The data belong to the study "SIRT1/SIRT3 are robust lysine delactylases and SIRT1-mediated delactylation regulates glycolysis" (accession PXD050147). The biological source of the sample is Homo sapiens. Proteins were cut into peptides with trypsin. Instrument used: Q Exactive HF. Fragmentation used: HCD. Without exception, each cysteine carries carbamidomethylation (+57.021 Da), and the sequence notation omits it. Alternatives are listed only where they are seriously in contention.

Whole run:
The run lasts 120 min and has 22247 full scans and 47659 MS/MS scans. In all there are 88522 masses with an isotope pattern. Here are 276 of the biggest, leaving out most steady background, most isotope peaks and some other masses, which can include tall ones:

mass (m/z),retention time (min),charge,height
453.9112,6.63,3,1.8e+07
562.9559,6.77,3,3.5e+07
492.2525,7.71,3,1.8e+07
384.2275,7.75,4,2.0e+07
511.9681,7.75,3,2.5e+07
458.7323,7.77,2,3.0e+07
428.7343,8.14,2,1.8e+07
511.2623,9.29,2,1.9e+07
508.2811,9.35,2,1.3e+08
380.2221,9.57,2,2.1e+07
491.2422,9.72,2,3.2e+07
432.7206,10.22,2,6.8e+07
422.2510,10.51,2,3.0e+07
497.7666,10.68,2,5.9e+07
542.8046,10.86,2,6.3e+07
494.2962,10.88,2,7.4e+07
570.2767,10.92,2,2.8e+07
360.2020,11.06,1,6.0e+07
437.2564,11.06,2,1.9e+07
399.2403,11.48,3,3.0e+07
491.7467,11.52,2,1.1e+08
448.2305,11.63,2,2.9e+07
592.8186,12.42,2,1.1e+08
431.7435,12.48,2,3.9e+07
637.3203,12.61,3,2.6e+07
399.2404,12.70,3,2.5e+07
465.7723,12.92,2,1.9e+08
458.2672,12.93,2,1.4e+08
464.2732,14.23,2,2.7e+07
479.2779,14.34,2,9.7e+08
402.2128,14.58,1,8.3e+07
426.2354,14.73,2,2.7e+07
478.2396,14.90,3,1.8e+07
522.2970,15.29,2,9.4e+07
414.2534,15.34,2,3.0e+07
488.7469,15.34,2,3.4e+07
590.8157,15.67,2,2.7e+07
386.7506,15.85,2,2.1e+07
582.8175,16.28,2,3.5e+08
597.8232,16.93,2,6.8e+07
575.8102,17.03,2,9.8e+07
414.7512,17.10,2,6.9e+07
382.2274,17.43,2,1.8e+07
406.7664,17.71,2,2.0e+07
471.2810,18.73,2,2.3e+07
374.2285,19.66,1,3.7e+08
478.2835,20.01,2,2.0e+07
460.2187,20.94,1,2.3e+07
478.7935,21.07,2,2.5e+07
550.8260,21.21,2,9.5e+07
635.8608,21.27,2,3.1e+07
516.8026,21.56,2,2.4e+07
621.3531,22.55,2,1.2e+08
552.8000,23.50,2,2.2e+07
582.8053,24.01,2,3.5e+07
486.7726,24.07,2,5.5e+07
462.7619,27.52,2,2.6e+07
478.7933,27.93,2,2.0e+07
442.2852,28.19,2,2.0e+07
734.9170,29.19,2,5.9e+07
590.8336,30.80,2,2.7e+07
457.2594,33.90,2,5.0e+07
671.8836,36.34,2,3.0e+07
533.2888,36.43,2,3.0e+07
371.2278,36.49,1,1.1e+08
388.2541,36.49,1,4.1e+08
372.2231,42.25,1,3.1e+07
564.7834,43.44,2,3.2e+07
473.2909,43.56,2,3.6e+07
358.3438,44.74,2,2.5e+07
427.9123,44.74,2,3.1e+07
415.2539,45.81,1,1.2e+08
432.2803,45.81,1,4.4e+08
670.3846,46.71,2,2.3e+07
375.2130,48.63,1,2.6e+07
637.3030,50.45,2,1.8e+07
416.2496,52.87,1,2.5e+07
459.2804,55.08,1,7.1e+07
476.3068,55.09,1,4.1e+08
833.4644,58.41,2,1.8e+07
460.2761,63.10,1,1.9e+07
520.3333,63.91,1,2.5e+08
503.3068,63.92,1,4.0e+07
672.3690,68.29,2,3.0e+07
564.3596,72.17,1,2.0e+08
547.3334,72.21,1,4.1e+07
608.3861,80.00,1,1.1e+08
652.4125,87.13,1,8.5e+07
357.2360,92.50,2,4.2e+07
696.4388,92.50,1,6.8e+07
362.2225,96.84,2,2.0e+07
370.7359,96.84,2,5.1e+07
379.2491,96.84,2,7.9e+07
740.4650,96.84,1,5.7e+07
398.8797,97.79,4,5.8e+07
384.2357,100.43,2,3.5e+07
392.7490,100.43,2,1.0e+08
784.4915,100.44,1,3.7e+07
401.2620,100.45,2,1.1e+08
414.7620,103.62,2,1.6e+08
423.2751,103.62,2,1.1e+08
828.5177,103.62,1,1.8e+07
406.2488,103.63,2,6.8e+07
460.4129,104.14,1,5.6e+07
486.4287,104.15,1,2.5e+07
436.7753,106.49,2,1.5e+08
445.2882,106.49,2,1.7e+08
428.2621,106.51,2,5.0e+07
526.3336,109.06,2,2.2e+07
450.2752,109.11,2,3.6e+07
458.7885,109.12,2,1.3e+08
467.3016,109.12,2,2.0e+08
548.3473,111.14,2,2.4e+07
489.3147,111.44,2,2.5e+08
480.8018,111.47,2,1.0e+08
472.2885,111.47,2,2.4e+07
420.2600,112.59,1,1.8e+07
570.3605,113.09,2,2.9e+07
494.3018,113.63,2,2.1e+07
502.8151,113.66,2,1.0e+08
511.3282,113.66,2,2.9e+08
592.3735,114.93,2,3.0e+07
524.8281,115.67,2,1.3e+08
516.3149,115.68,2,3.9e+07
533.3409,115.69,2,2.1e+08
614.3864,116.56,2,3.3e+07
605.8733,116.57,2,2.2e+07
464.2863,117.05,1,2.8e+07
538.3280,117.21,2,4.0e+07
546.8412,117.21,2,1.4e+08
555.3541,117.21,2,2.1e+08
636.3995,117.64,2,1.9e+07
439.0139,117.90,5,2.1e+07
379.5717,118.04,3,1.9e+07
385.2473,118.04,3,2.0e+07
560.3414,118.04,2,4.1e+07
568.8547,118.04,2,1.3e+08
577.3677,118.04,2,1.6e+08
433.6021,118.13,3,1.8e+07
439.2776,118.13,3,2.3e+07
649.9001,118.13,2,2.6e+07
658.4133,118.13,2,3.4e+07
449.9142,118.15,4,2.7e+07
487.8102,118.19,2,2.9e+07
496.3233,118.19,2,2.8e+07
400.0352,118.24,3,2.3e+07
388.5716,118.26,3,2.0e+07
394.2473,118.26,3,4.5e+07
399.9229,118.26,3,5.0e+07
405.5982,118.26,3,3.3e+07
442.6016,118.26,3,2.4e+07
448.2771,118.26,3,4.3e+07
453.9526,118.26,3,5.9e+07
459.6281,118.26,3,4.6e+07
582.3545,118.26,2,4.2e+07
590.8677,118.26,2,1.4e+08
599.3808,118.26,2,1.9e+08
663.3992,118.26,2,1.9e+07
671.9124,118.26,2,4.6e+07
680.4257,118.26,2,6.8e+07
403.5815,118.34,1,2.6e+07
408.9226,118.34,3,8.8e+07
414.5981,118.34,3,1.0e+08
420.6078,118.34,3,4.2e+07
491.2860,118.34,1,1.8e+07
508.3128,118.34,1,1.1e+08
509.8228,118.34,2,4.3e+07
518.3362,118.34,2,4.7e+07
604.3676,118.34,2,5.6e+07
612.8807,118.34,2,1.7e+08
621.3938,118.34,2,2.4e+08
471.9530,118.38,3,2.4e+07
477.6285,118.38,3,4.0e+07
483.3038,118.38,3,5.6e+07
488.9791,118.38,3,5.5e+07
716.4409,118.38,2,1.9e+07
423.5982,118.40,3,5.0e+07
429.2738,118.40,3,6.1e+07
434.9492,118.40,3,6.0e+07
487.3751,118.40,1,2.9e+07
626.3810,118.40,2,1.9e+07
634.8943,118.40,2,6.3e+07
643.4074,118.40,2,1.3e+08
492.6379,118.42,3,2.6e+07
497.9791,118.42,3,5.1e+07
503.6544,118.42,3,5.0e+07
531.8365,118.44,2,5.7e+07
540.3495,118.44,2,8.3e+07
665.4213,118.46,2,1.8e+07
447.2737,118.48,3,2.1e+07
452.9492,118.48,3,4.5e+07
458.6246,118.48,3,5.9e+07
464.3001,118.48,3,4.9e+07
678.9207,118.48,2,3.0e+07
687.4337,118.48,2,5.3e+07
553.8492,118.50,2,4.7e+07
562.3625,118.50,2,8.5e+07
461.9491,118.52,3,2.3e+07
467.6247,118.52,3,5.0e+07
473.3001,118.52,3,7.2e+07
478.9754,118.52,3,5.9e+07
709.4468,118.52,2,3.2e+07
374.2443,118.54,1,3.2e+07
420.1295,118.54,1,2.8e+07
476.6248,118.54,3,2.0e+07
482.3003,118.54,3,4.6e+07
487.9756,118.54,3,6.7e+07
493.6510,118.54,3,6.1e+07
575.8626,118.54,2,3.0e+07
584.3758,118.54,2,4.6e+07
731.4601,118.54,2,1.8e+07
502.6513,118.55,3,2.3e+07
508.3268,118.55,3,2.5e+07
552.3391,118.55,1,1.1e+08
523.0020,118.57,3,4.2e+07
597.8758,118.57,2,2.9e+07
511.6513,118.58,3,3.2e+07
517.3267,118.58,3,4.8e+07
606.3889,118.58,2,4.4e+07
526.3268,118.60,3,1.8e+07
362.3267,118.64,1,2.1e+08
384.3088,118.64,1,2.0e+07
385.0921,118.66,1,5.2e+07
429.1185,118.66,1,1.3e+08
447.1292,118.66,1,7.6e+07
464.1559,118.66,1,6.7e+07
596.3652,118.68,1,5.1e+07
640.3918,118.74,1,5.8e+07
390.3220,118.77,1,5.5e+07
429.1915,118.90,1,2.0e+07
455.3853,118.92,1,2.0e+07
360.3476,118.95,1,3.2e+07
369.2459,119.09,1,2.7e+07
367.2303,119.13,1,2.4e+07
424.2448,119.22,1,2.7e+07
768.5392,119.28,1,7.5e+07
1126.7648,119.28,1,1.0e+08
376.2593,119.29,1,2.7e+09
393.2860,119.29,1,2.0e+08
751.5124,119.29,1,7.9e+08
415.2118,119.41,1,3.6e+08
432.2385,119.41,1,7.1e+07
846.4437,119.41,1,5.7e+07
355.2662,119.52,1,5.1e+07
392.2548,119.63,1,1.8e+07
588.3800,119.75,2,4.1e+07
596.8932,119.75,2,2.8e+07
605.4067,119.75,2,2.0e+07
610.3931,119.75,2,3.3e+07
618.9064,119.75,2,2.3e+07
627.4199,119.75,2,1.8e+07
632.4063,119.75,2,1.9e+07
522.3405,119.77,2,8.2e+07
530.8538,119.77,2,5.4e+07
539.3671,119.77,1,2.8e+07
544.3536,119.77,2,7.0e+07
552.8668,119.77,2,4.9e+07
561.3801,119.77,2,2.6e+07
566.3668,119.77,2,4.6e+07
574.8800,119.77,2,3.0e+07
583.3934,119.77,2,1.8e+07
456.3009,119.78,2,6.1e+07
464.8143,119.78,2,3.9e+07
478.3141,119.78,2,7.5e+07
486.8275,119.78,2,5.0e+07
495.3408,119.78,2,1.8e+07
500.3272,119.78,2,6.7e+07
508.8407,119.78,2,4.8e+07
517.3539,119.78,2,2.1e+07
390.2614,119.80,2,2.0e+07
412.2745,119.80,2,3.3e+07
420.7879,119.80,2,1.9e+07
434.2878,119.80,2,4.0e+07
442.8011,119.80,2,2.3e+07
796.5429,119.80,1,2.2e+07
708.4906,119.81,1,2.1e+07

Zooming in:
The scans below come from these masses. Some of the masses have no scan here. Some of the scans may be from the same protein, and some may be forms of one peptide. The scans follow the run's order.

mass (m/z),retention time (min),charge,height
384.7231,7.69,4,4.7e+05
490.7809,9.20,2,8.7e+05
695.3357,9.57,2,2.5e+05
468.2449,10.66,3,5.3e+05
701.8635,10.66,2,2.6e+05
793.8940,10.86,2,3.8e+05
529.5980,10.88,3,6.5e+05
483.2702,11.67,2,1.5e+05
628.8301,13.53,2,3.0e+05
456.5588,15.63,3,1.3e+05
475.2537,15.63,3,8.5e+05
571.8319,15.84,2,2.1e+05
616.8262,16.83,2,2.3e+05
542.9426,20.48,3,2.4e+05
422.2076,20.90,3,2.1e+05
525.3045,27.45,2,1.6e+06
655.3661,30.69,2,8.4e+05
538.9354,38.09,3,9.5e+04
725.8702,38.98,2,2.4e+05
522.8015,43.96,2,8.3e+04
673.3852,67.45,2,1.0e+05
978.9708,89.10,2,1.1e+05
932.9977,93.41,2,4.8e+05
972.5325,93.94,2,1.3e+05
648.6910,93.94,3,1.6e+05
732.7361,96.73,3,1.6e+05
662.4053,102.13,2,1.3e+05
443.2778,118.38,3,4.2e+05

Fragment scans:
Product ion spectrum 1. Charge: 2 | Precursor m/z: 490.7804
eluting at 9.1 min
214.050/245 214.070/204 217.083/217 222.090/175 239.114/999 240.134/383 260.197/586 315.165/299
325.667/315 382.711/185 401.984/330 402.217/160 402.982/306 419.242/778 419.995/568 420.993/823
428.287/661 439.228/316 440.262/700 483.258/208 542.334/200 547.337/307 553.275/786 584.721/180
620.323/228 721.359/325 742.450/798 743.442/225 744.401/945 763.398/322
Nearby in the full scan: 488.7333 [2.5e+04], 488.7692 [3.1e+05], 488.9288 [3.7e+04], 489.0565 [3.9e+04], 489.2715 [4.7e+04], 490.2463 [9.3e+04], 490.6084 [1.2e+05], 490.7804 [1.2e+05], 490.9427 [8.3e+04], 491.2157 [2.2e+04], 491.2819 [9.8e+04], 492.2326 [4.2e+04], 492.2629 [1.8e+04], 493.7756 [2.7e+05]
Fragment matches: 260.197 = y2 +LK | 428.287 = y4 +PA | 542.334 = y5 +N | 742.450 = y6 +K[Lactyl] | 440.262 = y7++ +H | 239.114 = b2 +TH | 439.228 = b3 +K[Lactyl] | 553.275 = b4 +N | 325.667 = b5++ +P | 721.359 = b6 +A | 315.165 = internal K[Lactyl]N | 483.258 = internal K[Lactyl]NPA
Plausible peptides: {"THK[Lactyl]NPALK": "90%"}
From: Adenylyl cyclase-associated protein 1 (CAP1, Q01518)

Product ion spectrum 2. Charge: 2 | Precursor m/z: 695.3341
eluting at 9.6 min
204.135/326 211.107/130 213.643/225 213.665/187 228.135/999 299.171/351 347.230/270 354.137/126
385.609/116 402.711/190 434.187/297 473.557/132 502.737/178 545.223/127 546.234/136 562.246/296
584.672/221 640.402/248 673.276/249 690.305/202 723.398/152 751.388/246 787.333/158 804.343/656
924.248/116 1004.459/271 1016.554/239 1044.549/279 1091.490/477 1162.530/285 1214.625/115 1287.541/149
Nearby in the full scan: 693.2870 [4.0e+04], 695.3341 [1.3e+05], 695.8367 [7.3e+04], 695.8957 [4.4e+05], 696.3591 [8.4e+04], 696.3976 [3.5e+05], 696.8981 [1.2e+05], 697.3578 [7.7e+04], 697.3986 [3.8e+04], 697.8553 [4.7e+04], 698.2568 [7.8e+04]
Fragment matches: 204.135 = y2 +GK | 434.187 = y4 +DD | 562.246 = y5 +Q | 690.305 = y6 +Q | 804.343 = y7 +N | 1004.459 = y8 +K[Lactyl] | 502.737 = y8++ | 1091.490 = y9 +S | 1162.530 = y10 +A | 228.135 = b2 +IN | 299.171 = b3 +A | 545.223 = y5-NH3 | 673.276 = y6-NH3 | 787.333 = y7-NH3 | 211.107 = b2-NH3
Plausible peptides: {"INASK[Lactyl]NQQDDGK": "90%"}
From: Heterogeneous nuclear ribonucleoprotein D-like (HNRNPDL, O14979)

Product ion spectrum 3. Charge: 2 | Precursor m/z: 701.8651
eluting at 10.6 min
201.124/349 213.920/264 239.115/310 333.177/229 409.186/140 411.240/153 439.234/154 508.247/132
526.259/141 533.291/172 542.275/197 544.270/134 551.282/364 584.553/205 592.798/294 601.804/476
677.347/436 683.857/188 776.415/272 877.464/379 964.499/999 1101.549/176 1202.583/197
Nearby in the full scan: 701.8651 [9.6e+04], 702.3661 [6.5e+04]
Fragment matches: 333.177 = y3 +GEK | 533.291 = y4 +K[Lactyl] | 677.347 = y6 +GS | 776.415 = y7 +V | 877.464 = y8 +T | 964.499 = y9 +S | 1101.549 = y10 +H | 551.282 = y10++ | 601.804 = y11++ +T | 201.124 = b2 +SI | 439.234 = b4 +TH | 526.259 = b5 +S | 542.275 = y10-H2O++ | 592.798 = y11-H2O++ | 508.247 = b5-H2O | 239.115 = internal TH
Plausible peptides: {"SITHSTVGSK[Lactyl]GEK": "85%"}
From: Histone-lysine N-methyltransferase EHMT1 (EHMT1, Q9H9B1)

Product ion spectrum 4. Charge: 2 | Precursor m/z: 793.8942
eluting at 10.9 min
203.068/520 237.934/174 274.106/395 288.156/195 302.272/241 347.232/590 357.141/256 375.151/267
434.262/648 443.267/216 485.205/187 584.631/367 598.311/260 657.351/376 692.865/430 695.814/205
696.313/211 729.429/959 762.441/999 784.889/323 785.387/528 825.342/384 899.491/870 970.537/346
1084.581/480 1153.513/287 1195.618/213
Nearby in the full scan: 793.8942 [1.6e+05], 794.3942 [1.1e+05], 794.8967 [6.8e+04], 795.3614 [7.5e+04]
Fragment matches: 347.232 = y2 +K[Lactyl]K | 434.262 = y3 +S | 762.441 = y7 | 899.491 = y8 +H | 970.537 = y9 +A | 1084.581 = y10 +N | 657.351 = y12++ +TQ | 692.865 = y13++ +A | 203.068 = b2 +SD | 274.106 = b3 +A | 375.151 = b4 +T | 825.342 = b8 | 1153.513 = b12 | 1195.618 = y11-NH3 | 598.311 = y11-NH3++ | 357.141 = b4-H2O | 485.205 = b5-H2O | 784.889 = parent-H2O++ | 785.387 = parent-NH3++ | 288.156 = internal SK[Lactyl]
Plausible peptides: {"SDATQNAHGTGISK[Lactyl]K": "85%"}
From: Forkhead box protein J3 (FOXJ3, Q9UPW0)

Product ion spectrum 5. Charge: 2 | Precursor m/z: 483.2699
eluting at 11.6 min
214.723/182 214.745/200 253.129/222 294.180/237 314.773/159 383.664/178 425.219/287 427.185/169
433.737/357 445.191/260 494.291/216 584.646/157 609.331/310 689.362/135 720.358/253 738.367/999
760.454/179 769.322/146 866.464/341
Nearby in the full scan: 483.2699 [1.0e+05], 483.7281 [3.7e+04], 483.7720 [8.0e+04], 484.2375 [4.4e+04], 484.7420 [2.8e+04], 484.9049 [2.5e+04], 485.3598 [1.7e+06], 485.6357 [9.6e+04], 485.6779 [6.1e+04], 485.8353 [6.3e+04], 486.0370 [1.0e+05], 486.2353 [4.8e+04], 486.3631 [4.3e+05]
Fragment matches: 294.180 = y2 +FK | 494.291 = y3 +K[Lactyl] | 609.331 = y4 +D | 738.367 = y5 +E | 866.464 = y6 +K | 433.737 = y6++ | 720.358 = y5-H2O | 425.219 = y6-NH3++ | 427.185 = internal EDK[Lactyl]-H2O | 445.191 = internal EDK[Lactyl]
Plausible peptides: {"VKEDK[Lactyl]FK": "70%"}
From: Serine/threonine-protein kinase PRP4 homolog (PRP4K, Q13523) (or a close relative), if the peptide is right

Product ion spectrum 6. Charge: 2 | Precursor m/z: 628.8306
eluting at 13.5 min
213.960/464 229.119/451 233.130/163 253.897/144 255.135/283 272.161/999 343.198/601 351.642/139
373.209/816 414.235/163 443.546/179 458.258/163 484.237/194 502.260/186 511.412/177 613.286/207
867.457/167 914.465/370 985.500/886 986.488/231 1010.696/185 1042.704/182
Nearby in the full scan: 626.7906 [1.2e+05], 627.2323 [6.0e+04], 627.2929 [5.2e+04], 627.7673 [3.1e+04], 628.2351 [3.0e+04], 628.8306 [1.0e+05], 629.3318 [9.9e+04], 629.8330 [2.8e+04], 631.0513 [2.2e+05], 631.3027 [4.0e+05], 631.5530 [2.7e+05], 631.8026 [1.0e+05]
Fragment matches: 373.209 = y3 +PEK | 502.260 = y4 +E | 914.465 = y8 | 985.500 = y9 +A | 272.161 = b2 +AK[Lactyl] | 343.198 = b3 +A | 414.235 = b4 +A | 484.237 = y4-H2O | 613.286 = y5-NH3 | 255.135 = b2-NH3
Plausible peptides: {"AK[Lactyl]AANVQEPEK": "90%"}
From: Ribosomal RNA processing protein 1 homolog A (RRP1, P56182)

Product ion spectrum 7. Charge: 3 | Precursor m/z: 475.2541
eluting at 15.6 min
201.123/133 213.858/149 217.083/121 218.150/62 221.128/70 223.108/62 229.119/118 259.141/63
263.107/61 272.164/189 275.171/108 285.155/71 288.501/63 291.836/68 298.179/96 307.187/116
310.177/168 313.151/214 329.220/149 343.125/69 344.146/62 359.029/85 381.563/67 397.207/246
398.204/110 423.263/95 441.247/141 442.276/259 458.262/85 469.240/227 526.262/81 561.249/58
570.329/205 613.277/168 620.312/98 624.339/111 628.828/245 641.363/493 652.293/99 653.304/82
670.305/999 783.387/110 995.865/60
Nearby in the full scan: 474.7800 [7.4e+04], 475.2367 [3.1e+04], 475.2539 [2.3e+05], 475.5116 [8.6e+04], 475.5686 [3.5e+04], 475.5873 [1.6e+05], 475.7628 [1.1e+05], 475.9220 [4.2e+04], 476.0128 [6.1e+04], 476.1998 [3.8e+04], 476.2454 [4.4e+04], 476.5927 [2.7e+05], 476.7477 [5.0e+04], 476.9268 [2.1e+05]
Fragment matches: 310.177 = y2 +YK | 397.207 = y3 +S | 613.277 = y5 +SE | 670.305 = y6 +G | 783.387 = y7 +L | 329.220 = b2 +K[Lactyl]K | 570.329 = b5 +PSG | 641.363 = b6 +A | 652.293 = y6-H2O | 624.339 = b6-NH3 | 441.247 = b9-NH3++ | 469.240 = parent-H2O+++ | 217.083 = internal SE | 313.151 = internal PSGA
Plausible peptides: {"K[Lactyl]KPSGALGSESYK": "55%", "KK[Lactyl]PSGALGSESYK": "35%"}
Too few site-determining ions to place the modification firmly.
From: Histone-lysine N-methyltransferase EHMT1 (EHMT1, Q9H9B1)

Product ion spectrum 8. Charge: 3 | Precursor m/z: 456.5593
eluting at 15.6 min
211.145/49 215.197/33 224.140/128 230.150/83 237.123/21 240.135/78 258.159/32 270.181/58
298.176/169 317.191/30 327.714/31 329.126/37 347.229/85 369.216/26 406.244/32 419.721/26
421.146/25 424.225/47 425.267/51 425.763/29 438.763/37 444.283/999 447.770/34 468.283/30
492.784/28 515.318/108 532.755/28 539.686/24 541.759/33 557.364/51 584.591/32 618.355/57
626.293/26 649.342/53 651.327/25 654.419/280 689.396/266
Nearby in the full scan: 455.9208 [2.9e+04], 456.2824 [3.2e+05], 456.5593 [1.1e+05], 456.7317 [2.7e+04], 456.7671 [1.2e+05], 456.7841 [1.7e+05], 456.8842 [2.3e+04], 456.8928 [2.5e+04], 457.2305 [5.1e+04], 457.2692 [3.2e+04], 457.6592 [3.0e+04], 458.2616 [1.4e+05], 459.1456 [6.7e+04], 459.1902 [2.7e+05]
Fragment matches: 347.229 = y2 +K[Lactyl]K | 515.318 = y4 +PA | 258.159 = y4++ | 419.721 = y7++ +GEH | 541.759 = y9++ +ED | 532.755 = y9-H2O++
Plausible peptides: {"VWEDGEHPAK[Lactyl]K": "30%", "VWEDGEHPAKK[Lactyl]": "10%"}
Too few site-determining ions to place the modification firmly.
From: Pseudouridylate synthase 1 homolog (PUS1, Q9Y606), if the peptide is right

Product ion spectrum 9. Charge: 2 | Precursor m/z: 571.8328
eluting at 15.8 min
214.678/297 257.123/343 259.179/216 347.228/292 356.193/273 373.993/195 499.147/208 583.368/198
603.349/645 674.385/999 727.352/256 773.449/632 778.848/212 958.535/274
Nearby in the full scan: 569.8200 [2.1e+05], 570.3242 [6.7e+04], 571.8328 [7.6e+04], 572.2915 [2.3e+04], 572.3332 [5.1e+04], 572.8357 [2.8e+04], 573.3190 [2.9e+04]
Fragment matches: 347.228 = y2 +K[Lactyl]K | 603.349 = y5 +AAN | 674.385 = y6 +A | 773.449 = y7 +V | 958.535 = y9 +GQ | 257.123 = internal AGQ | 356.193 = internal AGQV
Plausible peptides: {"IAGQVAAANK[Lactyl]K": "60%", "IAGQVAAANKK[Lactyl]": "25%"}
Too few site-determining ions to place the modification firmly.
From: Small ribosomal subunit protein eS19 (RPS19, P39019)

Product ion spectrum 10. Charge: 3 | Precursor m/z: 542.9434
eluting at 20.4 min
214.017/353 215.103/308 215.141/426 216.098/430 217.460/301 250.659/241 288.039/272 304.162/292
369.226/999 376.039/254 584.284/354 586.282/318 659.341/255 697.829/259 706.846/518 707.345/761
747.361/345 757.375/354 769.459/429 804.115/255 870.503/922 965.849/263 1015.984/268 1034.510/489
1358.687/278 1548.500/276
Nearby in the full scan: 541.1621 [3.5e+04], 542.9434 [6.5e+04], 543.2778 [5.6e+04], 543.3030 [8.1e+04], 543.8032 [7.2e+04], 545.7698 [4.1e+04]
Fragment matches: 304.162 = y2 +ER | 747.361 = y7 | 1034.510 = y9 +SK[Lactyl] | 586.282 = y10++ +H | 706.846 = y13++ +GPS | 757.375 = y14++ +T | 215.141 = b2 +LT | 697.829 = y13-H2O++ | 707.345 = y13++ 13C
Plausible peptides: {"LTGPSHSK[Lactyl]GSLGEER": "35%"}
From: Protein polybromo-1 (PBRM1, Q86U86), if the peptide is right

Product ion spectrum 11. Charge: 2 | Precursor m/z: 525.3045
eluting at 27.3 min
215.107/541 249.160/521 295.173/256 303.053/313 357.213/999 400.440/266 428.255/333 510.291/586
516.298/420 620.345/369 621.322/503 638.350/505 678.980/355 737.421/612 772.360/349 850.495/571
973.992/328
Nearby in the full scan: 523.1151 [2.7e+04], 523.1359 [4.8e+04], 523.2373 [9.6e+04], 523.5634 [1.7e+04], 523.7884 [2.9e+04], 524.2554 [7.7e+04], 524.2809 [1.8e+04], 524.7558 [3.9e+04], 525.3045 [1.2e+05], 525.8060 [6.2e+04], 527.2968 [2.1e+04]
Fragment matches: 510.291 = y3 +K[Lactyl]YK | 638.350 = y4 +Q | 737.421 = y5 +V | 850.495 = y6 +I | 621.322 = y4-NH3 | 295.173 = b3-H2O | 516.298 = parent-H2O++
Plausible peptides: {"QAIVQK[Lactyl]YK": "60%", "QAIVQKYK[Lactyl]": "15%"}
Too few site-determining ions to place the modification firmly.
From: Serine/threonine-protein kinase PRP4 homolog (PRP4K, Q13523), if the peptide is right

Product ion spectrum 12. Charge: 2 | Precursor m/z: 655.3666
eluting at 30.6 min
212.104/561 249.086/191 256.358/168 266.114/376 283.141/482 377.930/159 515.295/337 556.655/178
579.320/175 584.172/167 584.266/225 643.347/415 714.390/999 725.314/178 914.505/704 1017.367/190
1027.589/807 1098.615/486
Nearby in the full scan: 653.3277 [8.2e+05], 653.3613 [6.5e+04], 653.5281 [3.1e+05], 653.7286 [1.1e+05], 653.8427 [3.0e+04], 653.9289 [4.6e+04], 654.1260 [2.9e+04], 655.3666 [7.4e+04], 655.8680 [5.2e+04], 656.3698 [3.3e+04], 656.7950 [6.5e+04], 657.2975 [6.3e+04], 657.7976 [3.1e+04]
Fragment matches: 515.295 = y5 | 643.347 = y6 +Q | 714.390 = y7 +A | 914.505 = y8 +K[Lactyl] | 1027.589 = y9 +L | 1098.615 = y10 +A | 212.104 = b2 +NP | 283.141 = b3 +A | 266.114 = b3-NH3 | 579.320 = b5-NH3
Plausible peptides: {"NPALK[Lactyl]AQSGPVR": "90%"}
From: Adenylyl cyclase-associated protein 1 (CAP1, Q01518)

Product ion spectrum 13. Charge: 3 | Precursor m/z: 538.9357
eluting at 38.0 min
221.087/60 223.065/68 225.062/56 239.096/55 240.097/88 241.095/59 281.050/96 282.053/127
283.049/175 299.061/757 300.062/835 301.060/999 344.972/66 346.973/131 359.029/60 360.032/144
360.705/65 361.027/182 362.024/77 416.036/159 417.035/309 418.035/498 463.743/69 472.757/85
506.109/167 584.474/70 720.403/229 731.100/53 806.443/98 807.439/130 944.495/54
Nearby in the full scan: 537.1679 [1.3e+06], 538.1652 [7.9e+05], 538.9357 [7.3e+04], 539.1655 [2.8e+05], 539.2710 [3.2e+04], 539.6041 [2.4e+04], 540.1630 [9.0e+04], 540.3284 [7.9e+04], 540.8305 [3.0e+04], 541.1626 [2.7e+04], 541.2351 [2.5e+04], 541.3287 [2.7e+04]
Fragment matches: 720.403 = y5 | 360.705 = y5++ | 807.439 = y6 +S | 944.495 = y7 +H | 472.757 = y7++ | 463.743 = y7-H2O++
Plausible peptides: {"NPSDSAVHSPFTK[Lactyl]R": "35%"}
From: Ubiquitin-associated protein 2-like (UBAP2L, Q14157), if the peptide is right

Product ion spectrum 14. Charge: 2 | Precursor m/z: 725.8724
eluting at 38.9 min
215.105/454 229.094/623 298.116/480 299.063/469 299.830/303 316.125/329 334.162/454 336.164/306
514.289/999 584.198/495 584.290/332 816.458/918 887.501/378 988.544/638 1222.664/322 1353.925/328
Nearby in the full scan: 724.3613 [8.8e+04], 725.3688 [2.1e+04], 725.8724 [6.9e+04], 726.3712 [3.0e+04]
Fragment matches: 816.458 = y7 | 887.501 = y8 +A | 988.544 = y9 +T | 1222.664 = y11 +SF | 229.094 = b2 +NN | 316.125 = b3 +S | 514.289 = y4-NH3 | 298.116 = b3-H2O
Plausible peptides: {"NNSFTAPSTVGK[Lactyl]R": "30%"}
From: Poly(A)-specific ribonuclease PARN (PARN, O95453), if the peptide is right

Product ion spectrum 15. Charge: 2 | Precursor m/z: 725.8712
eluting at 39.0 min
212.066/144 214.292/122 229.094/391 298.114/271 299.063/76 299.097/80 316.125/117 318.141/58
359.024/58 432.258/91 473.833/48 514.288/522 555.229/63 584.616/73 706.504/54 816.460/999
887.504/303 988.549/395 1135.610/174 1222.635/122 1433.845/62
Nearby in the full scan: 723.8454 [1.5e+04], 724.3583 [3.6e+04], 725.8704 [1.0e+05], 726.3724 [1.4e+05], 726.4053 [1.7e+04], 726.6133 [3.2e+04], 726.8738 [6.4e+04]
Fragment matches: 432.258 = y3 +GK[Lactyl]R | 816.460 = y7 | 887.504 = y8 +A | 988.549 = y9 +T | 1135.610 = y10 +F | 1222.635 = y11 +S | 229.094 = b2 +NN | 316.125 = b3 +S | 514.288 = y4-NH3 | 212.066 = b2-NH3 | 298.114 = b3-H2O | 299.097 = b3-NH3
Plausible peptides: {"NNSFTAPSTVGK[Lactyl]R": "90%"}
From: Poly(A)-specific ribonuclease PARN (PARN, O95453)

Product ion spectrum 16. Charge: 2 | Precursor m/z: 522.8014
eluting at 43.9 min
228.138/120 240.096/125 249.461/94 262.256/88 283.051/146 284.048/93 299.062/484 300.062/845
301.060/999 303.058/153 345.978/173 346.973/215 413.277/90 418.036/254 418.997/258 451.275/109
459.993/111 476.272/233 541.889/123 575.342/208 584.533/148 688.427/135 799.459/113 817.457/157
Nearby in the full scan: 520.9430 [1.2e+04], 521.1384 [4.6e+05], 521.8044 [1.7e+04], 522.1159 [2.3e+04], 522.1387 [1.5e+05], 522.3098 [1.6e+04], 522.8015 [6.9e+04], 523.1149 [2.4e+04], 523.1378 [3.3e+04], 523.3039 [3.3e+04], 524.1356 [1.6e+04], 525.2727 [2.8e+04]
Fragment matches: 476.272 = y3 +K[Lactyl]EK | 575.342 = y4 +V | 688.427 = y5 +I | 817.457 = y6 +E | 228.138 = b3 +GGI | 799.459 = y6-H2O
Plausible peptides: {"GGIEIVK[Lactyl]EK": "70%"}
From: Serine/threonine-protein kinase PRP4 homolog (PRP4K, Q13523), if the peptide is right

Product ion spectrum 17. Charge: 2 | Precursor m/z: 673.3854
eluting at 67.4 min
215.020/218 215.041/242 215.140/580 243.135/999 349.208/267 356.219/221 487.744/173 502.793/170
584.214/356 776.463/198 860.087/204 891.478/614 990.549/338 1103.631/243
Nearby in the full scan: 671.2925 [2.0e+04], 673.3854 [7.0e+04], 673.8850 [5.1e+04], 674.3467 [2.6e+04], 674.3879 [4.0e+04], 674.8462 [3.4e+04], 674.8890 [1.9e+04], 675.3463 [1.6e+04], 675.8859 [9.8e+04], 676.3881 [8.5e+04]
Fragment matches: 349.208 = y3 +TTK | 776.463 = y6 +NK[Lactyl]I | 891.478 = y7 +D | 990.549 = y8 +V | 1103.631 = y9 +L | 243.135 = b2 +LE | 356.219 = b3 +L | 215.140 = a2
Plausible peptides: {"LELVDNK[Lactyl]ITTK": "85%"}
From: Serine/threonine-protein kinase PRP4 homolog (PRP4K, Q13523)

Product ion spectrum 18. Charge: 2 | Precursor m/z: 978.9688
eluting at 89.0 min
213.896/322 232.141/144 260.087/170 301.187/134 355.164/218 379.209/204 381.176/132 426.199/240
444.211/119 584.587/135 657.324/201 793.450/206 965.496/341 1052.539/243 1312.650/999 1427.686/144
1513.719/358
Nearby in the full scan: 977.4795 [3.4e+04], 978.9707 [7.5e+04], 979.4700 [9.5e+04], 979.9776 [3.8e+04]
Fragment matches: 232.141 = y2 +GR | 379.209 = y3 +F | 793.450 = y6 +LTK[Lactyl] | 965.496 = y8 +GD | 1052.539 = y9 +S | 1312.650 = y11 +PY | 1513.719 = y13 +SN | 260.087 = b3 +DGS | 444.211 = b5 +LA | 355.164 = b4-H2O | 426.199 = b5-H2O
Plausible peptides: {"DGSLASNPYSGDLTK[Lactyl]FGR": "40%"}
From: Ubiquitin-associated protein 2-like (UBAP2L, Q14157), if the peptide is right

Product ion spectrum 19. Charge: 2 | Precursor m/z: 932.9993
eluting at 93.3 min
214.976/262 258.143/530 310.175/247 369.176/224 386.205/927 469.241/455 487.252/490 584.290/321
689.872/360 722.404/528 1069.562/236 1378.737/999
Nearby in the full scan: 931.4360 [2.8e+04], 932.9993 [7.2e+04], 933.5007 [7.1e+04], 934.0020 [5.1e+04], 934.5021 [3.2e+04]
Fragment matches: 310.175 = y2 +YK | 722.404 = y6 | 1378.737 = y13 | 689.872 = y13++ | 258.143 = b2 +K[Lactyl]G | 386.205 = b3 +Q | 487.252 = b4 +T | 369.176 = b3-NH3 | 469.241 = b4-H2O
Plausible peptides: {"K[Lactyl]GQTPGGAQFVGLELYK": "40%"}
From: Cullin-1 (CUL1, Q13616), if the peptide is right

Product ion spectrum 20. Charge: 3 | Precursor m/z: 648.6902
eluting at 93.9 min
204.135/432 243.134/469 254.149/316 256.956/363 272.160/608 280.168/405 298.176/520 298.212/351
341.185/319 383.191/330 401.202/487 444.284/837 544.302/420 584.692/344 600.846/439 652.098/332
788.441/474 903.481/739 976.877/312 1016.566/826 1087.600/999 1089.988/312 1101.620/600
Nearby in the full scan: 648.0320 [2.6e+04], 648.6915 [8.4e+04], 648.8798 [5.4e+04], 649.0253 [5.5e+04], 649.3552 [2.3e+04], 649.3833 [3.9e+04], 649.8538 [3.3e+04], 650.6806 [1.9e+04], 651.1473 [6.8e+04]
Fragment matches: 444.284 = y3 +PK[Lactyl]K | 903.481 = y7 | 1016.566 = y8 +L | 1087.600 = y9 +A | 544.302 = y9++ | 600.846 = y10++ +I | 243.134 = internal LE | 254.149 = internal SAL-H2O | 272.160 = internal SAL | 298.176 = internal PK[Lactyl] | 298.212 = internal ALI | 401.202 = internal LESA
Plausible peptides: {"ETLESALIALDSEKPK[Lactyl]K": "35%"}
From: Histone-lysine N-methyltransferase EHMT1 (EHMT1, Q9H9B1), if the peptide is right

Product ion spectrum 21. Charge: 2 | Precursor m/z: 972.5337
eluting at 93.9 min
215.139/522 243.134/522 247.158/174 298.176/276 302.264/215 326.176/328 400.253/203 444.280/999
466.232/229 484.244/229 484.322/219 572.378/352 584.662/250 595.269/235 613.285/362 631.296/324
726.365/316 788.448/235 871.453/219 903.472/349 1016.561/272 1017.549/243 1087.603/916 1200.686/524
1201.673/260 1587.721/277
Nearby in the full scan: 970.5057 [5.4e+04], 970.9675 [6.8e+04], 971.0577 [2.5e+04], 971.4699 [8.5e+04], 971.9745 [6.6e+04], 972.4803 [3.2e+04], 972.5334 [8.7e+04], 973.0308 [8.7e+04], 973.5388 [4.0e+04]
Fragment matches: 444.280 = y3 +PK[Lactyl]K | 572.378 = y4 +K | 788.448 = y6 +SE | 903.472 = y7 +D | 1016.561 = y8 +L | 1087.603 = y9 +A | 1200.686 = y10 +I | 631.296 = b6 | 326.176 = b3-H2O | 613.285 = b6-H2O | 726.365 = b7-H2O | 215.139 = internal TL | 243.134 = internal LE | 298.176 = internal PK[Lactyl]
Plausible peptides: {"ETLESALIALDSEKPK[Lactyl]K": "85%"}
From: Histone-lysine N-methyltransferase EHMT1 (EHMT1, Q9H9B1)

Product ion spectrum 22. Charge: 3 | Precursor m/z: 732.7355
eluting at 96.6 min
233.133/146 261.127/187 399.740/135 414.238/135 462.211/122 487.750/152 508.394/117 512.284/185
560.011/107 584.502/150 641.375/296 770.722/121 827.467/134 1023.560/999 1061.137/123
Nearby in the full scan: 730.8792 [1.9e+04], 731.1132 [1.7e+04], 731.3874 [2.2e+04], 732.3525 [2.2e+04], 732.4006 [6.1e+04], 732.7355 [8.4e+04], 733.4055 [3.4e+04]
Fragment matches: 641.375 = y6 | 1023.560 = y10 | 512.284 = y10++ | 827.467 = b7 | 414.238 = b7++ | 487.750 = b8++ +M[Oxidation]
Plausible peptides: {"VTQQGLK[Lactyl]M[Oxidation]VVPGLDGAQIPR with an M+1 precursor": "40%"}
From: Fatty acid synthase (FASN, P49327), if the peptide is right

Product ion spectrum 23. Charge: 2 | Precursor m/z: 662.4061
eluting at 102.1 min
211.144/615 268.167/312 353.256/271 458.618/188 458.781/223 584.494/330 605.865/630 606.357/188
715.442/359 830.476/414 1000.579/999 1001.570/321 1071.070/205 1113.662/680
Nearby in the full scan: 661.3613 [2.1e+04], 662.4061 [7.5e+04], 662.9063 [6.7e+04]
Fragment matches: 715.442 = y5 | 830.476 = y6 +D | 1000.579 = y8 +GL | 1113.662 = y9 +L | 605.865 = y10++ +P | 211.144 = b2 +IP | 268.167 = internal PLG
Plausible peptides: {"IPLGLDLK[Lactyl]NLR": "85%"}
From: SURP and G-patch domain-containing protein 2 (SUGP2, Q8IX01)

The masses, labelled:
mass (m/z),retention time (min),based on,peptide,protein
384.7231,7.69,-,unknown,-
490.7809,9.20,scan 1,THK[Lactyl]NPALK,CAP1
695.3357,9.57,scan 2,INASK[Lactyl]NQQDDGK,HNRNPDL
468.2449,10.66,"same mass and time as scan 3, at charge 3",SITHSTVGSK[Lactyl]GEK,EHMT1
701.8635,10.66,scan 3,SITHSTVGSK[Lactyl]GEK,EHMT1
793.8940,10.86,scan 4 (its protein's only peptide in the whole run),SDATQNAHGTGISK[Lactyl]K,FOXJ3 (rests on one peptide)
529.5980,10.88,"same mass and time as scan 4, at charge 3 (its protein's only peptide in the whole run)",SDATQNAHGTGISK[Lactyl]K,FOXJ3 (rests on one peptide)
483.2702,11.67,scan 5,VKEDK[Lactyl]FK (uncertain),"PRP4K (or a close relative), if the peptide is right"
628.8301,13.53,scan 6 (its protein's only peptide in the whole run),AK[Lactyl]AANVQEPEK,RRP1 (rests on one peptide)
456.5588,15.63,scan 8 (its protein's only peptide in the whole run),VWEDGEHPAK[Lactyl]K (only a guess),"PUS1, if the peptide is right (rests on one peptide)"
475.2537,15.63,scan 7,K[Lactyl]KPSGALGSESYK (site uncertain),EHMT1
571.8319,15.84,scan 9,IAGQVAAANK[Lactyl]K (site uncertain),RPS19
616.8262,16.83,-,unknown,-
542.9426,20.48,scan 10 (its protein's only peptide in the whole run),LTGPSHSK[Lactyl]GSLGEER (only a guess),"PBRM1, if the peptide is right (rests on one peptide)"
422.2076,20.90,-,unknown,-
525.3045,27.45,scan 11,QAIVQK[Lactyl]YK (uncertain),"PRP4K, if the peptide is right"
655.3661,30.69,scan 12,NPALK[Lactyl]AQSGPVR,CAP1
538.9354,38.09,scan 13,NPSDSAVHSPFTK[Lactyl]R (only a guess),"UBAP2L, if the peptide is right"
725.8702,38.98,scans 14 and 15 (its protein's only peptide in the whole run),NNSFTAPSTVGK[Lactyl]R,PARN (rests on one peptide)
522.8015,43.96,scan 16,GGIEIVK[Lactyl]EK (uncertain),"PRP4K, if the peptide is right"
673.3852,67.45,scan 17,LELVDNK[Lactyl]ITTK,PRP4K
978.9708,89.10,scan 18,DGSLASNPYSGDLTK[Lactyl]FGR (only a guess),"UBAP2L, if the peptide is right"
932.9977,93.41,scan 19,K[Lactyl]GQTPGGAQFVGLELYK (only a guess),"CUL1, if the peptide is right"
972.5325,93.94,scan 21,ETLESALIALDSEKPK[Lactyl]K,EHMT1
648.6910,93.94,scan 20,ETLESALIALDSEKPK[Lactyl]K (only a guess),"EHMT1, if the peptide is right"
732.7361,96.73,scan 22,VTQQGLK[Lactyl]M[Oxidation]VVPGLDGAQIPR with an M+1 precursor (only a guess),"FASN, if the peptide is right"
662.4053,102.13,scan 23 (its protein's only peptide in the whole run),IPLGLDLK[Lactyl]NLR,SUGP2 (rests on one peptide)
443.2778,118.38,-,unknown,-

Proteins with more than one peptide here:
- Scans 1 and 12: 2 peptides of Adenylyl cyclase-associated protein 1 (CAP1, Q01518). These scans cover residues 280-294 of its 475 residues.
- Scans 3, 7 and 21: 3 peptides of Histone-lysine N-methyltransferase EHMT1 (EHMT1, Q9H9B1). These scans cover residues 318-330, 450-462 and 718-734 of its 1298 residues. Scan 20 may belong here too.